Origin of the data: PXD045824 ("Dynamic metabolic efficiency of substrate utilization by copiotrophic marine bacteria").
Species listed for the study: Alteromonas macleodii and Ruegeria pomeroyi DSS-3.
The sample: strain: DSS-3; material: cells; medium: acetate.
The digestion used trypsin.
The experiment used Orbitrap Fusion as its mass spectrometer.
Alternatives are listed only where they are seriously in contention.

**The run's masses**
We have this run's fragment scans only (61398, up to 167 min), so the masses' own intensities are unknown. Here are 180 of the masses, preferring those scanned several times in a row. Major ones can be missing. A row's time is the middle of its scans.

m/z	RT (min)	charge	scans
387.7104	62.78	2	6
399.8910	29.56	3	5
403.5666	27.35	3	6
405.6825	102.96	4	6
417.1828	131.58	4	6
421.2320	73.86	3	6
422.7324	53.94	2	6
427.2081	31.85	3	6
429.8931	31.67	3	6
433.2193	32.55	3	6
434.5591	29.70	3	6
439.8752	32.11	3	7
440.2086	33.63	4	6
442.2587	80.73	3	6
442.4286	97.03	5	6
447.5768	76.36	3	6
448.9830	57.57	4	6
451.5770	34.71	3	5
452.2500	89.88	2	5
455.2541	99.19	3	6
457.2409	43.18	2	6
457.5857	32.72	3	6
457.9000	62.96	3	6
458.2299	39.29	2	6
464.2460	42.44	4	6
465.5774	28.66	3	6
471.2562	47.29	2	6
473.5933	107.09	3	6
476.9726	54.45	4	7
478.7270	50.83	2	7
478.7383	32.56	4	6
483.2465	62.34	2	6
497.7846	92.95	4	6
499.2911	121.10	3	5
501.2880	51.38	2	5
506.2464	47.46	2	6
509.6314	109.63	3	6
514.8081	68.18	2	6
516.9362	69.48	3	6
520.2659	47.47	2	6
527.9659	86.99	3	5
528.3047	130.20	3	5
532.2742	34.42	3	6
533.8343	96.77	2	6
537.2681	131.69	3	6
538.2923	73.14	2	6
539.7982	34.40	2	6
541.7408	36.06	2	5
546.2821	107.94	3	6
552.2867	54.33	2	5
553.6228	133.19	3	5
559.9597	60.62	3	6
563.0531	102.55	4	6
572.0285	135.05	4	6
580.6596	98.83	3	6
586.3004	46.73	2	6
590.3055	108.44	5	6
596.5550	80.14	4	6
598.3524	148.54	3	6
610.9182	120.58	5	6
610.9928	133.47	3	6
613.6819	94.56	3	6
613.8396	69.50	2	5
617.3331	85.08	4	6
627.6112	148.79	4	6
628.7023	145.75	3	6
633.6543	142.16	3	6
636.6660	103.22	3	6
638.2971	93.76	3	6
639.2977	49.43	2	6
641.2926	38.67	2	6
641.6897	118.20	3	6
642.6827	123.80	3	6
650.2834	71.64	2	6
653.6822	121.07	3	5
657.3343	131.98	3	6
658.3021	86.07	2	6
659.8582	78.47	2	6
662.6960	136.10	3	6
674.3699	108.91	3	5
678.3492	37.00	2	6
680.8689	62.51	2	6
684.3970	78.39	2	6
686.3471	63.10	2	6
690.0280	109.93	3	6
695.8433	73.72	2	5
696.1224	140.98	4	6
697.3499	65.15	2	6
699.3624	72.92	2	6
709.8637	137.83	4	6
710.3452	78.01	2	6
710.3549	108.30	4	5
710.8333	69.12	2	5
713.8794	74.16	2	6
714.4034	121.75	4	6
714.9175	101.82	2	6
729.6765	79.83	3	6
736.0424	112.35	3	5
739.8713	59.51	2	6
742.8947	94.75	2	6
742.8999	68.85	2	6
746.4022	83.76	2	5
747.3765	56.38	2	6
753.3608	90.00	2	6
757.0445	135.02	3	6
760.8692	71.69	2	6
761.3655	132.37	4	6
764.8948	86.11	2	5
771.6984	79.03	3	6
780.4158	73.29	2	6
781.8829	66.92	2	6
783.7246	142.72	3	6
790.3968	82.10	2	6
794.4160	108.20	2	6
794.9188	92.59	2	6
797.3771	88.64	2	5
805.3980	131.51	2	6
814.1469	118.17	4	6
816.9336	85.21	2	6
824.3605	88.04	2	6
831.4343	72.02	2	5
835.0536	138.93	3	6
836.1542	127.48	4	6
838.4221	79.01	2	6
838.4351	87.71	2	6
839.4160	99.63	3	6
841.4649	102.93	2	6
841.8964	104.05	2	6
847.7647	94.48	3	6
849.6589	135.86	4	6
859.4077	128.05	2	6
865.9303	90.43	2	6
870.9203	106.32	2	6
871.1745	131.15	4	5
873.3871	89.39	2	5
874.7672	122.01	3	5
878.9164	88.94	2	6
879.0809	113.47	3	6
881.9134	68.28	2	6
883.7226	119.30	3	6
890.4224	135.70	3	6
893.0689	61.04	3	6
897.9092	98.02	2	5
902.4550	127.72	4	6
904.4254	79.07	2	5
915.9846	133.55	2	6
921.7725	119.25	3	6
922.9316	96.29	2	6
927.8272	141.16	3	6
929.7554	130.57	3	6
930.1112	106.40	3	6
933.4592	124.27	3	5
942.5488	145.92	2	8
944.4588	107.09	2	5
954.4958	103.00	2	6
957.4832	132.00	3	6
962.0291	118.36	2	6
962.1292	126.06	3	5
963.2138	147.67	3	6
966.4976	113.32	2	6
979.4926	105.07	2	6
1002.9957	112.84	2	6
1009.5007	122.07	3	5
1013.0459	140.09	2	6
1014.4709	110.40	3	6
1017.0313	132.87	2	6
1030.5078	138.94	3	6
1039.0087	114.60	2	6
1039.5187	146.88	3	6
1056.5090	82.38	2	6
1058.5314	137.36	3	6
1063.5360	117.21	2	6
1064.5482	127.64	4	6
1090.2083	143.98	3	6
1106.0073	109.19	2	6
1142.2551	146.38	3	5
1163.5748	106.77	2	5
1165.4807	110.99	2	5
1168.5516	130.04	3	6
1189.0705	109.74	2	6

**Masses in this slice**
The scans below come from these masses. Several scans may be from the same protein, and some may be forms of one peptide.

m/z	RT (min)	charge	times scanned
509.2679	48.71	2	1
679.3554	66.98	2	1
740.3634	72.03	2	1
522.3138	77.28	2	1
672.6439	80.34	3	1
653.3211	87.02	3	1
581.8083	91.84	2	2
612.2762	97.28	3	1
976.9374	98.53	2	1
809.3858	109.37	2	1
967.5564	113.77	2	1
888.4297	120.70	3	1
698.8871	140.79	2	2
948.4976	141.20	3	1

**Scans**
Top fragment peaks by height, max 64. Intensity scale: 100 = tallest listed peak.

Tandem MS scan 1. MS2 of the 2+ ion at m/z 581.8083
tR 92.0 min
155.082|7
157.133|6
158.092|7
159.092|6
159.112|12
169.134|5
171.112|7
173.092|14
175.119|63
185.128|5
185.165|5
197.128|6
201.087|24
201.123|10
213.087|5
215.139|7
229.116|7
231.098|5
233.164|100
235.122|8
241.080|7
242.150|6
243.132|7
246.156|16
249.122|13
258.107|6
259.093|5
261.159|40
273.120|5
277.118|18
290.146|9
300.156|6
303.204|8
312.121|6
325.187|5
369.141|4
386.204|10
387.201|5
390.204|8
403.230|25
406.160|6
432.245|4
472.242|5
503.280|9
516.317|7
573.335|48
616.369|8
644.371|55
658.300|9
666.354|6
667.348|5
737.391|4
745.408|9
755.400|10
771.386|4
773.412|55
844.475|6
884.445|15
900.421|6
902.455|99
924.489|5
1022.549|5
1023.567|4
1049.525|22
ID: LFEEAGILDR
Confidence in the match: very high
Source protein: Ferric uptake regulation protein (mur, Q5LQL1)
Matched peaks:
- a2, 233.164
- y8, 902.455
- y1, 175.119
- y7, 773.412
- y6, 644.371
- y5, 573.335
- b2, 261.159
- y3, 403.230
- EA internal, 201.087
- y9, 1049.525
- FE internal, 277.118
- y8-H2O, 884.445
- EA-CO internal, 173.092
- FE-CO internal, 249.122
- y7-H2O, 755.400
- y3-NH3, 386.204
- LD-CO internal, 201.123
- y2, 290.146
- b3, 390.204
- LD internal, 229.116
- EE-H2O internal, 241.080
- y4, 516.317
- y1-NH3, 158.092
- GI internal, 171.112
- FEE internal, 406.160
- EAG internal, 258.107
- AGI internal, 242.150
- EE internal, 259.093
- EE-CO internal, 231.098
- y2-NH3, 273.120

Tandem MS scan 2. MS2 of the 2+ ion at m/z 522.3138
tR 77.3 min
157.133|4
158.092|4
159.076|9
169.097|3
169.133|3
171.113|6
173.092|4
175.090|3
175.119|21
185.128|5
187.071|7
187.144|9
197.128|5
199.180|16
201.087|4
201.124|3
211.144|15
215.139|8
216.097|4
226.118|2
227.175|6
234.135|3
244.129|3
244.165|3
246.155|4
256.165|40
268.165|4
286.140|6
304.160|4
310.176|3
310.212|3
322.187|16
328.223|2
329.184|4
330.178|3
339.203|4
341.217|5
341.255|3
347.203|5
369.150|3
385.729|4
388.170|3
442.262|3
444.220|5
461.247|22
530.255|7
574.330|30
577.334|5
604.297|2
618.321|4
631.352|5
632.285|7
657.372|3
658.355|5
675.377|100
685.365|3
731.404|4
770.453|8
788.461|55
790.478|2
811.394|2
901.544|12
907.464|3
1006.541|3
ID: AALLTLNTAR
Confidence in the match: very high
Source protein: Amidohydrolase domain protein (SPO0819, Q5LV83)
Matched peaks:
- y6, 675.377
- y7, 788.461
- b3, 256.165
- y5, 574.330
- y4, 461.247
- y1, 175.119
- LL-CO internal, 199.180
- y8, 901.544
- LT-CO internal, 187.144
- y7-H2O, 770.453
- LT internal, 215.139
- LL internal, 227.175
- LT-H2O internal, 197.128
- y4-NH3, 444.220
- AL internal, 185.128
- y6-NH3, 658.355
- y3, 347.203
- y7-H2O^2, 385.729
- y1-NH3, 158.092
- y2, 246.155
- y6-H2O^2, 329.184
- NT internal, 216.097
- AL-CO internal, 157.133
- TA internal, 173.092
- LTLN internal, 442.262
- y6-H2O, 657.372
- y3-NH3, 330.178
- LLT-H2O internal, 310.212
- LLT internal, 328.223

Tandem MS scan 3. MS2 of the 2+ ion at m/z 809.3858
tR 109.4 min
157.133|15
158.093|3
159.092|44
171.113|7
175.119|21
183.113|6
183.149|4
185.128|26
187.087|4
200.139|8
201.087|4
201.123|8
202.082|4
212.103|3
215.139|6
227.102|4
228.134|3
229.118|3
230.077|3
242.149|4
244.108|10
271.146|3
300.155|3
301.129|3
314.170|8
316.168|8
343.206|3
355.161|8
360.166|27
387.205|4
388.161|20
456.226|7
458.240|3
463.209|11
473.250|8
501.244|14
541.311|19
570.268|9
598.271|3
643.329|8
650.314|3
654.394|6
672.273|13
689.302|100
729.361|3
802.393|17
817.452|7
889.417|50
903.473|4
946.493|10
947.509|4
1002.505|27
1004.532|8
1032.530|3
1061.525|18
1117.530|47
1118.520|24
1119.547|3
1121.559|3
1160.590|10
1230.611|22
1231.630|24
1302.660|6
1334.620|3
ID: SGGWLDLSIPEQC[Carbamidomethyl]R
Confidence in the match: very high
Source protein: YARHG domain-containing protein (SPO3001, Q5LP49)
Matched peaks:
- y5, 689.302
- y7, 889.417
- y9, 1117.530
- immonium W, 159.092
- y8, 1002.505
- a4, 360.166
- y10, 1230.611
- y1, 175.119
- b4, 388.161
- y6, 802.393
- b5, 501.244
- y5-NH3, 672.273
- y3, 463.209
- GW internal, 244.108
- LS internal, 201.123
- PEQ internal, 355.161
- a5, 473.250
- LS-H2O internal, 183.113
- b3, 202.082
- PE internal, 227.102
- GGW internal, 301.129
- LD internal, 229.118
- b7, 729.361
- y1-NH3, 158.093

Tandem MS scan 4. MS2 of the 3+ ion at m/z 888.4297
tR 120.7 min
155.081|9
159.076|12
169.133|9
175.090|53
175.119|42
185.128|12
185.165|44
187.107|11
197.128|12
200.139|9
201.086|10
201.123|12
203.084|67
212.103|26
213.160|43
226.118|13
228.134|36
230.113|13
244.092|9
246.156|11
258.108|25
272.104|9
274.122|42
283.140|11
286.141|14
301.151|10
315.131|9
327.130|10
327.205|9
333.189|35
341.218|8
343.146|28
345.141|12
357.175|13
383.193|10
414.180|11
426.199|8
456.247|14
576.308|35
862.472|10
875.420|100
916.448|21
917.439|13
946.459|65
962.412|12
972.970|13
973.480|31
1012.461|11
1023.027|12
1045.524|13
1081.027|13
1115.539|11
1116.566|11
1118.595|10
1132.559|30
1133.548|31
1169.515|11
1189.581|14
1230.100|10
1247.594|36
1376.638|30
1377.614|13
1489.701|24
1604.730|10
ID: no peptide assigned
Part of the spectrum fits: MAASAADVINLDLEDSVAPSDKDSAR, 3+, precursor 887.76. Ions: y1 175.119, b2 203.084, y2 246.156, b3 274.122, y3 333.189, y5 576.308, y8 875.420, y9 946.459, y10 1045.524, y11 1132.559, y12 1247.594, y13 1376.638, y15 1604.730

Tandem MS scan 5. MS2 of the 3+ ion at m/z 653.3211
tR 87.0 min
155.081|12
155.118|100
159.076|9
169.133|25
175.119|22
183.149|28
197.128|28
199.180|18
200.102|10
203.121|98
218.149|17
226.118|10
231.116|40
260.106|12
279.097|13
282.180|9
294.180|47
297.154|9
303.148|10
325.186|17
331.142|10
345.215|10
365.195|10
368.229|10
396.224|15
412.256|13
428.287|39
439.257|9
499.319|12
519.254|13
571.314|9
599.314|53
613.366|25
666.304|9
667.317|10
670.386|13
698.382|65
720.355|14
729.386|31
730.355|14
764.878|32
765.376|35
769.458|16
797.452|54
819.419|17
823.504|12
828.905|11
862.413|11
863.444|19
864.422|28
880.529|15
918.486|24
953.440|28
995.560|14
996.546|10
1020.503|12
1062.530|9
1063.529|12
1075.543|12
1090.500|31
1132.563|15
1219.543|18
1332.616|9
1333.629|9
ID: VMAGAPVIEHGMVEQDFK
Confidence in the match: very high
Source protein: Amidohydrolase domain protein (SPO0819, Q5LV83)
Matched peaks:
- a2, 203.121
- y2, 294.180
- b2, 231.116
- y6, 765.376
- y13^2, 764.878
- y9, 1090.500
- y8, 953.440
- y16^2, 864.422
- y10, 1219.543
- GAPV internal, 325.186
- y4-H2O, 519.254
- MAG internal, 260.106
- y15^2, 828.905
- GAP internal, 226.118
- AGA internal, 200.102
- MAGA internal, 331.142
- y5, 666.304
- y11 iso1, 1333.629
- y11, 1332.616
- AGAP internal, 297.154
- b11, 1062.530
- PVIE internal, 439.257
Likely interfering peptide: RIEAEVVYDGPINAPIAK, 3+, precursor 652.36. Ions: y2 218.149, y4 428.287, y5 499.319, b5 599.314, y6 613.366, b6 698.382, b7 797.452, y8 823.504, y9 880.529, b9 1075.543, b10 1132.563

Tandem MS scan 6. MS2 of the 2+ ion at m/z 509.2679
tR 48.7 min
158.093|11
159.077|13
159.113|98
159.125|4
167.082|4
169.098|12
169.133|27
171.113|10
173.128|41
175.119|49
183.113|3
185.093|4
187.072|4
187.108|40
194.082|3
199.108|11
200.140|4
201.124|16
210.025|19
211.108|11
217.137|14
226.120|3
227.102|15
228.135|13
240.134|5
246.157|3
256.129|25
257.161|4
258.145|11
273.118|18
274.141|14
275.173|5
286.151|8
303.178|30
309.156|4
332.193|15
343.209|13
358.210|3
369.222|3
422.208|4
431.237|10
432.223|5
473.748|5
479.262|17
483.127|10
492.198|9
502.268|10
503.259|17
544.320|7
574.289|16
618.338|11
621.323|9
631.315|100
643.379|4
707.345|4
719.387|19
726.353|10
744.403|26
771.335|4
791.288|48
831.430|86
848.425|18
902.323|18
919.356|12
ID: SVSLGAAEQR
Confidence in the match: very high
Source protein: YARHG domain-containing protein (SPO3001, Q5LP49)
Matched peaks:
- y6, 631.315
- a2, 159.113
- y8, 831.430
- y1, 175.119
- SL-CO internal, 173.128
- b2, 187.108
- y2, 303.178
- y7, 744.403
- b3-H2O, 256.129
- y4, 503.259
- SL internal, 201.124
- y5, 574.289
- b3, 274.141
- b2-H2O, 169.098
- y1-NH3, 158.093
- SLG internal, 258.145
- LG internal, 171.113
- y2-NH3, 286.151
- y3, 432.223
- SLG-H2O internal, 240.134
- SL-H2O internal, 183.113

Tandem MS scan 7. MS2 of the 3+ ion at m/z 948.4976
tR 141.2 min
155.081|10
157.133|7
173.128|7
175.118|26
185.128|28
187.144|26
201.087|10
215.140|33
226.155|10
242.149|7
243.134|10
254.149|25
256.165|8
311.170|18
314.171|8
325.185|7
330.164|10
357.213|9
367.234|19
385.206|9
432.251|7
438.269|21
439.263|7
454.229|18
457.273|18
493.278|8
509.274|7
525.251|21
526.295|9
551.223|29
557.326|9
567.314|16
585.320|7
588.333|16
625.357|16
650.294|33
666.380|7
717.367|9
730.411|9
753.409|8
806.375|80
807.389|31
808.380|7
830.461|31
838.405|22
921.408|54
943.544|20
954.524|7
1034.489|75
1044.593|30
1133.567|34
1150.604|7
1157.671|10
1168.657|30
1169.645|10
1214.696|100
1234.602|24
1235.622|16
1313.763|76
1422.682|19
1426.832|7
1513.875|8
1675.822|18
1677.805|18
ID: TILESVQLGNLPGVGMTVIDGVVC[Carbamidomethyl]SER
Confidence in the match: high
Source protein: Amidohydrolase domain protein (SPO0819, Q5LV83)
Matched peaks:
- y7, 806.375
- y9, 1034.489
- y8, 921.408
- y10, 1133.567
- y5, 650.294
- b2, 215.140
- b11, 1168.657
- y4, 551.223
- y1, 175.118
- a2, 187.144
- PGV internal, 254.149
- y11, 1234.602
- y16^2, 838.405
- LPGV internal, 367.234
- y13, 1422.682
- PGVG internal, 311.170
- y16, 1675.822
- b4, 457.273
- b6-H2O, 625.357
- PG internal, 155.081
- LE internal, 243.134
- LES internal, 330.164
- VIDG internal, 385.206
- b5-H2O, 526.295
- GVV internal, 256.165
- b7-H2O, 753.409
- QL internal, 242.149
- y22^2, 1150.604
- b4-H2O, 439.263
- NLP internal, 325.185

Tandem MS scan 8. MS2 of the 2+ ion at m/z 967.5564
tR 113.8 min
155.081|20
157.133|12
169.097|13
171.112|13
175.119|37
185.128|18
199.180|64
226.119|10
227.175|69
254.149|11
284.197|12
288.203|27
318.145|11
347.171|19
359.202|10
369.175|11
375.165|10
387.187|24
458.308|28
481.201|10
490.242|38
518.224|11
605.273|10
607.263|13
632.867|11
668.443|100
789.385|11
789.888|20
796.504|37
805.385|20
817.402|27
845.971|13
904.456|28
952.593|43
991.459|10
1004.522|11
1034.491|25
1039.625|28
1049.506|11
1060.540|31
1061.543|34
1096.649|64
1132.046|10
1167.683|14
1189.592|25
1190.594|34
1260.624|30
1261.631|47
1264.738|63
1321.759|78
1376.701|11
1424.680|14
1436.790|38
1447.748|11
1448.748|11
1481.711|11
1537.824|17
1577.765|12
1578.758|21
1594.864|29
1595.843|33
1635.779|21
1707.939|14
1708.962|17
ID: IILGTDGPAGSGVQPLGILR
Confidence in the match: very high
Source protein: Amidohydrolase domain protein (SPO0819, Q5LV83)
Matched peaks:
- y6, 668.443
- y14, 1321.759
- b2, 227.175
- y11, 1096.649
- a2, 199.180
- y13, 1264.738
- y9, 952.593
- y15, 1436.790
- y1, 175.119
- y7, 796.504
- y17, 1594.864
- y4, 458.308
- y10, 1039.625
- y2, 288.203
- LGTD internal, 387.187
- GP internal, 155.081
- y16, 1537.824
- y18, 1707.939
- y12, 1167.683
- LG internal, 171.112
- PA internal, 169.097
- ILG internal, 284.197
- y13^2, 632.867
- QP internal, 226.119
Likely interfering peptide: LAIGPGYAEGVVSLDMSPR, 2+, precursor 966.50. Ions: b2 185.128, y3 359.202, y4 490.242, y5 605.273, y7 805.385, y8 904.456, y10 1060.540, y11 1189.592, y12 1260.624, y15 1577.765

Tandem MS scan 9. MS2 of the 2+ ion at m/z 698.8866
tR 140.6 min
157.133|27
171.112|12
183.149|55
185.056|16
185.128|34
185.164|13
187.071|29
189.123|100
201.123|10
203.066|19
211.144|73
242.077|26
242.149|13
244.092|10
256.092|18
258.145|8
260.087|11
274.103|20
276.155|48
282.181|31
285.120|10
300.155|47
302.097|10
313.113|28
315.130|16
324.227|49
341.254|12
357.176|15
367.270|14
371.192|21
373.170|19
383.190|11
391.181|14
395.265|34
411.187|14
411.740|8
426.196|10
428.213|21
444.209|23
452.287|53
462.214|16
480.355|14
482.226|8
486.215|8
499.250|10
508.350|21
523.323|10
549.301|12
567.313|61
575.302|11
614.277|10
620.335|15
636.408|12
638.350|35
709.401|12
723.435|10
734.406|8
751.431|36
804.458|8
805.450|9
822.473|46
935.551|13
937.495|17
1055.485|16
ID: LAPLLQDALADSGL
Confidence in the match: very high
Source protein: N-formylglutamate amidohydrolase family protein (SPO3601, Q5LMG2)
Matched peaks:
- y2, 189.123
- PLLQD internal, 567.313
- PLLQ internal, 452.287
- PLL internal, 324.227
- y3, 276.155
- DAL internal, 300.155
- b8, 822.473
- b7, 751.431
- PLLQDA internal, 638.350
- b4, 395.265
- b2, 185.128
- b3, 282.181
- a2, 157.133
- DSG-H2O internal, 242.077
- y5-H2O, 444.209
- LQDA internal, 428.213
- DALA internal, 371.192
- b5, 508.350
- ADS internal, 274.103
- y4-H2O, 373.170
- ADS-H2O internal, 256.092
- y5, 462.214
- QDA internal, 315.130
- LQD internal, 357.176
- a4, 367.270
- a5, 480.355
- y4, 391.181
- b9, 935.551
- y2-H2O, 171.112
- b6, 636.408
- DSG internal, 260.087
- y6, 575.302
- a7, 723.435
- b8-NH3, 805.450
- y3-H2O, 258.145
- b8-H2O, 804.458
- b7-NH3, 734.406

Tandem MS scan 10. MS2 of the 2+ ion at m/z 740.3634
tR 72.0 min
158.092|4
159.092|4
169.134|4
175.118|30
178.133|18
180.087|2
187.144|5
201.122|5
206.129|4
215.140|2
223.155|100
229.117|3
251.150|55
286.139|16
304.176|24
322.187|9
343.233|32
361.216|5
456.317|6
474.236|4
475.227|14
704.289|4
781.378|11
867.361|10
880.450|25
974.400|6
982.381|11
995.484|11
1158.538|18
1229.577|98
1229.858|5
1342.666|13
ID: HIAYDVGAYEVSR
Confidence in the match: very high
Source protein: N-formylglutamate amidohydrolase family protein (SPO3601, Q5LMG2)
Matched peaks:
- a2, 223.155
- y11, 1229.577
- b2, 251.150
- y1, 175.118
- y8, 880.450
- b3-H2O, 304.176
- y10, 1158.538
- y12, 1342.666
- y7, 781.378
- y9, 995.484
- b3, 322.187
- EV-CO internal, 201.122
- y3, 361.216
- y1-NH3, 158.092
- EV internal, 229.117

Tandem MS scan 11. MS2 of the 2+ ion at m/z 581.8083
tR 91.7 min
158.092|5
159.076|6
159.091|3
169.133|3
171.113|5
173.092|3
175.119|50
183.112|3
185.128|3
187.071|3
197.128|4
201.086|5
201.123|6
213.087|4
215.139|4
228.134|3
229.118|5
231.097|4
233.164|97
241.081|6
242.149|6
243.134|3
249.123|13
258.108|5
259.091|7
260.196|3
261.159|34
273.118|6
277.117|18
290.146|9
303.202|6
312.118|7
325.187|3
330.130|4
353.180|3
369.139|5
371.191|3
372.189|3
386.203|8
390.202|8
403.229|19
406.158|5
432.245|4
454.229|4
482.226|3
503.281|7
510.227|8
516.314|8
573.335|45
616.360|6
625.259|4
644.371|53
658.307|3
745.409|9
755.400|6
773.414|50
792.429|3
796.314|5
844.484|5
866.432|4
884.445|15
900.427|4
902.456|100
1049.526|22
The same precursor as scan 1 and at about the same time. Shared peaks include scan 1's y2, y3, y4, y5, y6, y7, y8 and y9.
ID: LFEEAGILDR
Confidence in the match: very high
Source protein: Ferric uptake regulation protein (mur, Q5LQL1)
Matched peaks:
- y8, 902.456
- a2, 233.164
- y6, 644.371
- y1, 175.119
- y7, 773.414
- y5, 573.335
- b2, 261.159
- y9, 1049.526
- y3, 403.229
- FE internal, 277.117
- y8-H2O, 884.445
- FE-CO internal, 249.123
- y2, 290.146
- y4, 516.314
- y3-NH3, 386.203
- b3, 390.202
- EEA-H2O internal, 312.118
- EE internal, 259.091
- LD-CO internal, 201.123
- y2-NH3, 273.118
- EE-H2O internal, 241.081
- y7-H2O, 755.400
- AGI internal, 242.149
- LD internal, 229.118
- FEE internal, 406.158
- y1-NH3, 158.092
- GI internal, 171.113
- EA internal, 201.086
- EAG internal, 258.108
- EE-CO internal, 231.097
- EEA internal, 330.130
- EA-CO internal, 173.092
- EAGI internal, 371.191
- b3-H2O, 372.189

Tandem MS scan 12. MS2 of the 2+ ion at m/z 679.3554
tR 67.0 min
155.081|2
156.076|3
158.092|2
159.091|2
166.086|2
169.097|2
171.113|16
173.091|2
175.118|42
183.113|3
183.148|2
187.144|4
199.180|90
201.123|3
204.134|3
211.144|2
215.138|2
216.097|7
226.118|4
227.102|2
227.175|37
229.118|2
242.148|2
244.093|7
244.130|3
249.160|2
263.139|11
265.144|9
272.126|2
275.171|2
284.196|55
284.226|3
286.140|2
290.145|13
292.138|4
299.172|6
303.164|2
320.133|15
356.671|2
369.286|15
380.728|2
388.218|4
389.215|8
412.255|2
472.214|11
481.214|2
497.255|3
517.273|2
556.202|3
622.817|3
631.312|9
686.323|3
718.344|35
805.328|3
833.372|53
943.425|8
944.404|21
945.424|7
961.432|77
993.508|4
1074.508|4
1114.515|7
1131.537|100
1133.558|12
ID: LIGIQDSNQVDR
Confidence in the match: very high
Source protein: Transcriptional regulator, LysR family (SPOA0387, Q5LKJ4)
Matched peaks:
- y10, 1131.537
- a2, 199.180
- y8, 961.432
- b3, 284.196
- y7, 833.372
- y1, 175.118
- b2, 227.175
- y6, 718.344
- y8-NH3, 944.404
- IG internal, 171.113
- y2, 290.145
- y8-H2O^2, 472.214
- y5, 631.312
- y8-H2O, 943.425
- y3, 389.215
- QD internal, 244.093
- QD-CO internal, 216.097
- y10-NH3, 1114.515
- GIQ internal, 299.172
- y9, 1074.508
- y11^2, 622.817
- y4, 517.273
- IGIQ internal, 412.255
- y1-NH3, 158.092
- IQ internal, 242.148

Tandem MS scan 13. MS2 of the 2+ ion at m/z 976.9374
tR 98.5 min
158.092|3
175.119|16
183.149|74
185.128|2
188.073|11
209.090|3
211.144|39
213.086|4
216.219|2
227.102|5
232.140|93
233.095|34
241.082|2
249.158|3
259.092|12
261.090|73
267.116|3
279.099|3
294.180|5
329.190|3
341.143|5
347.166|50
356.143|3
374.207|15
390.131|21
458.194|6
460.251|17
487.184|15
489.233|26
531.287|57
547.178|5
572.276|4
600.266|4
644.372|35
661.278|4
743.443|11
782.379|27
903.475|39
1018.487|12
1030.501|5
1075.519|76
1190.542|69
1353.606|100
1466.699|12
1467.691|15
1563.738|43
ID: MEEPIYDGDC[Carbamidomethyl]VIAIDGR
Confidence in the match: very high
Source protein: Amidohydrolase domain protein (SPO0819, Q5LV83)
Matched peaks:
- y12, 1353.606
- y2, 232.140
- y10, 1075.519
- PI-CO internal, 183.149
- b2, 261.090
- y11, 1190.542
- y5, 531.287
- y3, 347.166
- y14, 1563.738
- PI internal, 211.144
- y8, 903.475
- y6, 644.372
- a2, 233.095
- y14^2, 782.379
- PIYD internal, 489.233
- b3, 390.131
- y4, 460.251
- y1, 175.119
- PIY internal, 374.207
- b4, 487.184
- y13 iso1, 1467.691
- y9, 1018.487
- y13, 1466.699
- EE internal, 259.092
- y7, 743.443
- EP internal, 227.102
- b5, 600.266
- a5, 572.276
- PIYDGD internal, 661.278
- EEP internal, 356.143
- y1-NH3, 158.092
- EP-H2O internal, 209.090
- YD internal, 279.099
- IA internal, 185.128
- EE-H2O internal, 241.082

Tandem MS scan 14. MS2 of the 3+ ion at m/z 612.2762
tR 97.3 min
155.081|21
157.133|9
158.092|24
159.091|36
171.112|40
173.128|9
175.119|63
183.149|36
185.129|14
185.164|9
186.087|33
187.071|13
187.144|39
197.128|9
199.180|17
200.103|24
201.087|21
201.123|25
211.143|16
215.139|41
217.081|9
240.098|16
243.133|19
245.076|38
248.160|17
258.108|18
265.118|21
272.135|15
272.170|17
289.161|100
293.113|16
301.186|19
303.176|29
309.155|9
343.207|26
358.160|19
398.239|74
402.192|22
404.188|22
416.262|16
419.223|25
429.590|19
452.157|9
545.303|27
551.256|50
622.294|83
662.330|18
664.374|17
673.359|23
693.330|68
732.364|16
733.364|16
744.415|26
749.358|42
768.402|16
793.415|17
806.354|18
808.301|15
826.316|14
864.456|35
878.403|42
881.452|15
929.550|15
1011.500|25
ID: AGYC[Carbamidomethyl]FGSTLGQAAFDNR
Confidence in the match: very high
Source protein: YARHG domain-containing protein (SPO3001, Q5LP49)
Matched peaks:
- y2, 289.161
- y5, 622.294
- y6, 693.330
- y1, 175.119
- y4, 551.256
- y8, 878.403
- y1-NH3, 158.092
- y7-H2O^2, 402.192
- y3, 404.188
- y2-NH3, 272.135
- b8-H2O, 826.316
- b4, 452.157

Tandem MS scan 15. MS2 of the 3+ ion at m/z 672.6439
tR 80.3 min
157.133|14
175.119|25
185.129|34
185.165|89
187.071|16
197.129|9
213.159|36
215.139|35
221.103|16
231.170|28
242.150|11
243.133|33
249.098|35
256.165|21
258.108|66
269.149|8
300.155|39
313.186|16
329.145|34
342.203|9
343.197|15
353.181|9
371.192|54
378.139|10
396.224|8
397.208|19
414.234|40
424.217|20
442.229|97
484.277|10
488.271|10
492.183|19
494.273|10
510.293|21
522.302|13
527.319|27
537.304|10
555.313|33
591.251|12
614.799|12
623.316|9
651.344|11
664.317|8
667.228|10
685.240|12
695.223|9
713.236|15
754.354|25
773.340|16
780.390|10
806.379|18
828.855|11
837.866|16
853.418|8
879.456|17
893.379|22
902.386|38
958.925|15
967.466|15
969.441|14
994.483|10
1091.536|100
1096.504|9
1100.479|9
ID: VLEESDDHPDVEELYAR
Confidence in the match: very high
Source protein: Ferric uptake regulation protein (mur, Q5LQL1)
Matched peaks:
- y9, 1091.536
- a2, 185.165
- y15^2, 902.386
- b2, 213.159
- y1, 175.119
- y15-H2O^2, 893.379
- y7, 879.456
- y14^2, 837.866
- y13^2, 773.340
- y16^2, 958.925
- y4, 522.302
- y10^2, 614.799
- y5, 651.344
- y14-H2O^2, 828.855
- y6, 780.390
- y8, 994.483
- b3, 342.203

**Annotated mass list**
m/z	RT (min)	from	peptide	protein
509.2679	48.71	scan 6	SVSLGAAEQR	YARHG domain-containing protein (Q5LP49)
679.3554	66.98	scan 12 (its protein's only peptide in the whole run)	LIGIQDSNQVDR	Transcriptional regulator, LysR family (Q5LKJ4) (rests on one peptide)
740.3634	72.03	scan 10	HIAYDVGAYEVSR	N-formylglutamate amidohydrolase family protein (Q5LMG2)
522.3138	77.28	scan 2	AALLTLNTAR	Amidohydrolase domain protein (Q5LV83)
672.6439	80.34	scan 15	VLEESDDHPDVEELYAR	mur
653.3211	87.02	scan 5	VMAGAPVIEHGMVEQDFK	Amidohydrolase domain protein (Q5LV83)
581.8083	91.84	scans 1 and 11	LFEEAGILDR	mur
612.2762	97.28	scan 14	AGYC[Carbamidomethyl]FGSTLGQAAFDNR	YARHG domain-containing protein (Q5LP49)
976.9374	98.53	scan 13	MEEPIYDGDC[Carbamidomethyl]VIAIDGR	Amidohydrolase domain protein (Q5LV83)
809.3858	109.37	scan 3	SGGWLDLSIPEQC[Carbamidomethyl]R	YARHG domain-containing protein (Q5LP49)
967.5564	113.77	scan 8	IILGTDGPAGSGVQPLGILR	Amidohydrolase domain protein (Q5LV83)
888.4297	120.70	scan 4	not assigned	-
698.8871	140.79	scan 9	LAPLLQDALADSGL	N-formylglutamate amidohydrolase family protein (Q5LMG2)
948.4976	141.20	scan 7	TILESVQLGNLPGVGMTVIDGVVC[Carbamidomethyl]SER	Amidohydrolase domain protein (Q5LV83)

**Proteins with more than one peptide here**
- Scans 1, 11 and 15: 2 peptides of Ferric uptake regulation protein (mur, Q5LQL1). These scans cover residues 26-42 and 61-70 of its 137 residues.
- Scans 2, 5, 7, 8 and 13: 5 peptides of Amidohydrolase domain protein (SPO0819, Q5LV83). These scans cover residues 18-34, 136-153, 255-264, 272-291 and 347-373 of its 388 residues.
- Scans 3, 6 and 14: 3 peptides of YARHG domain-containing protein (SPO3001, Q5LP49). These scans cover residues 36-52, 58-67 and 168-181 of its 185 residues.
- Scans 9 and 10: 2 peptides of N-formylglutamate amidohydrolase family protein (SPO3601, Q5LMG2). These scans cover residues 47-59 and 232-245 of its 245 residues.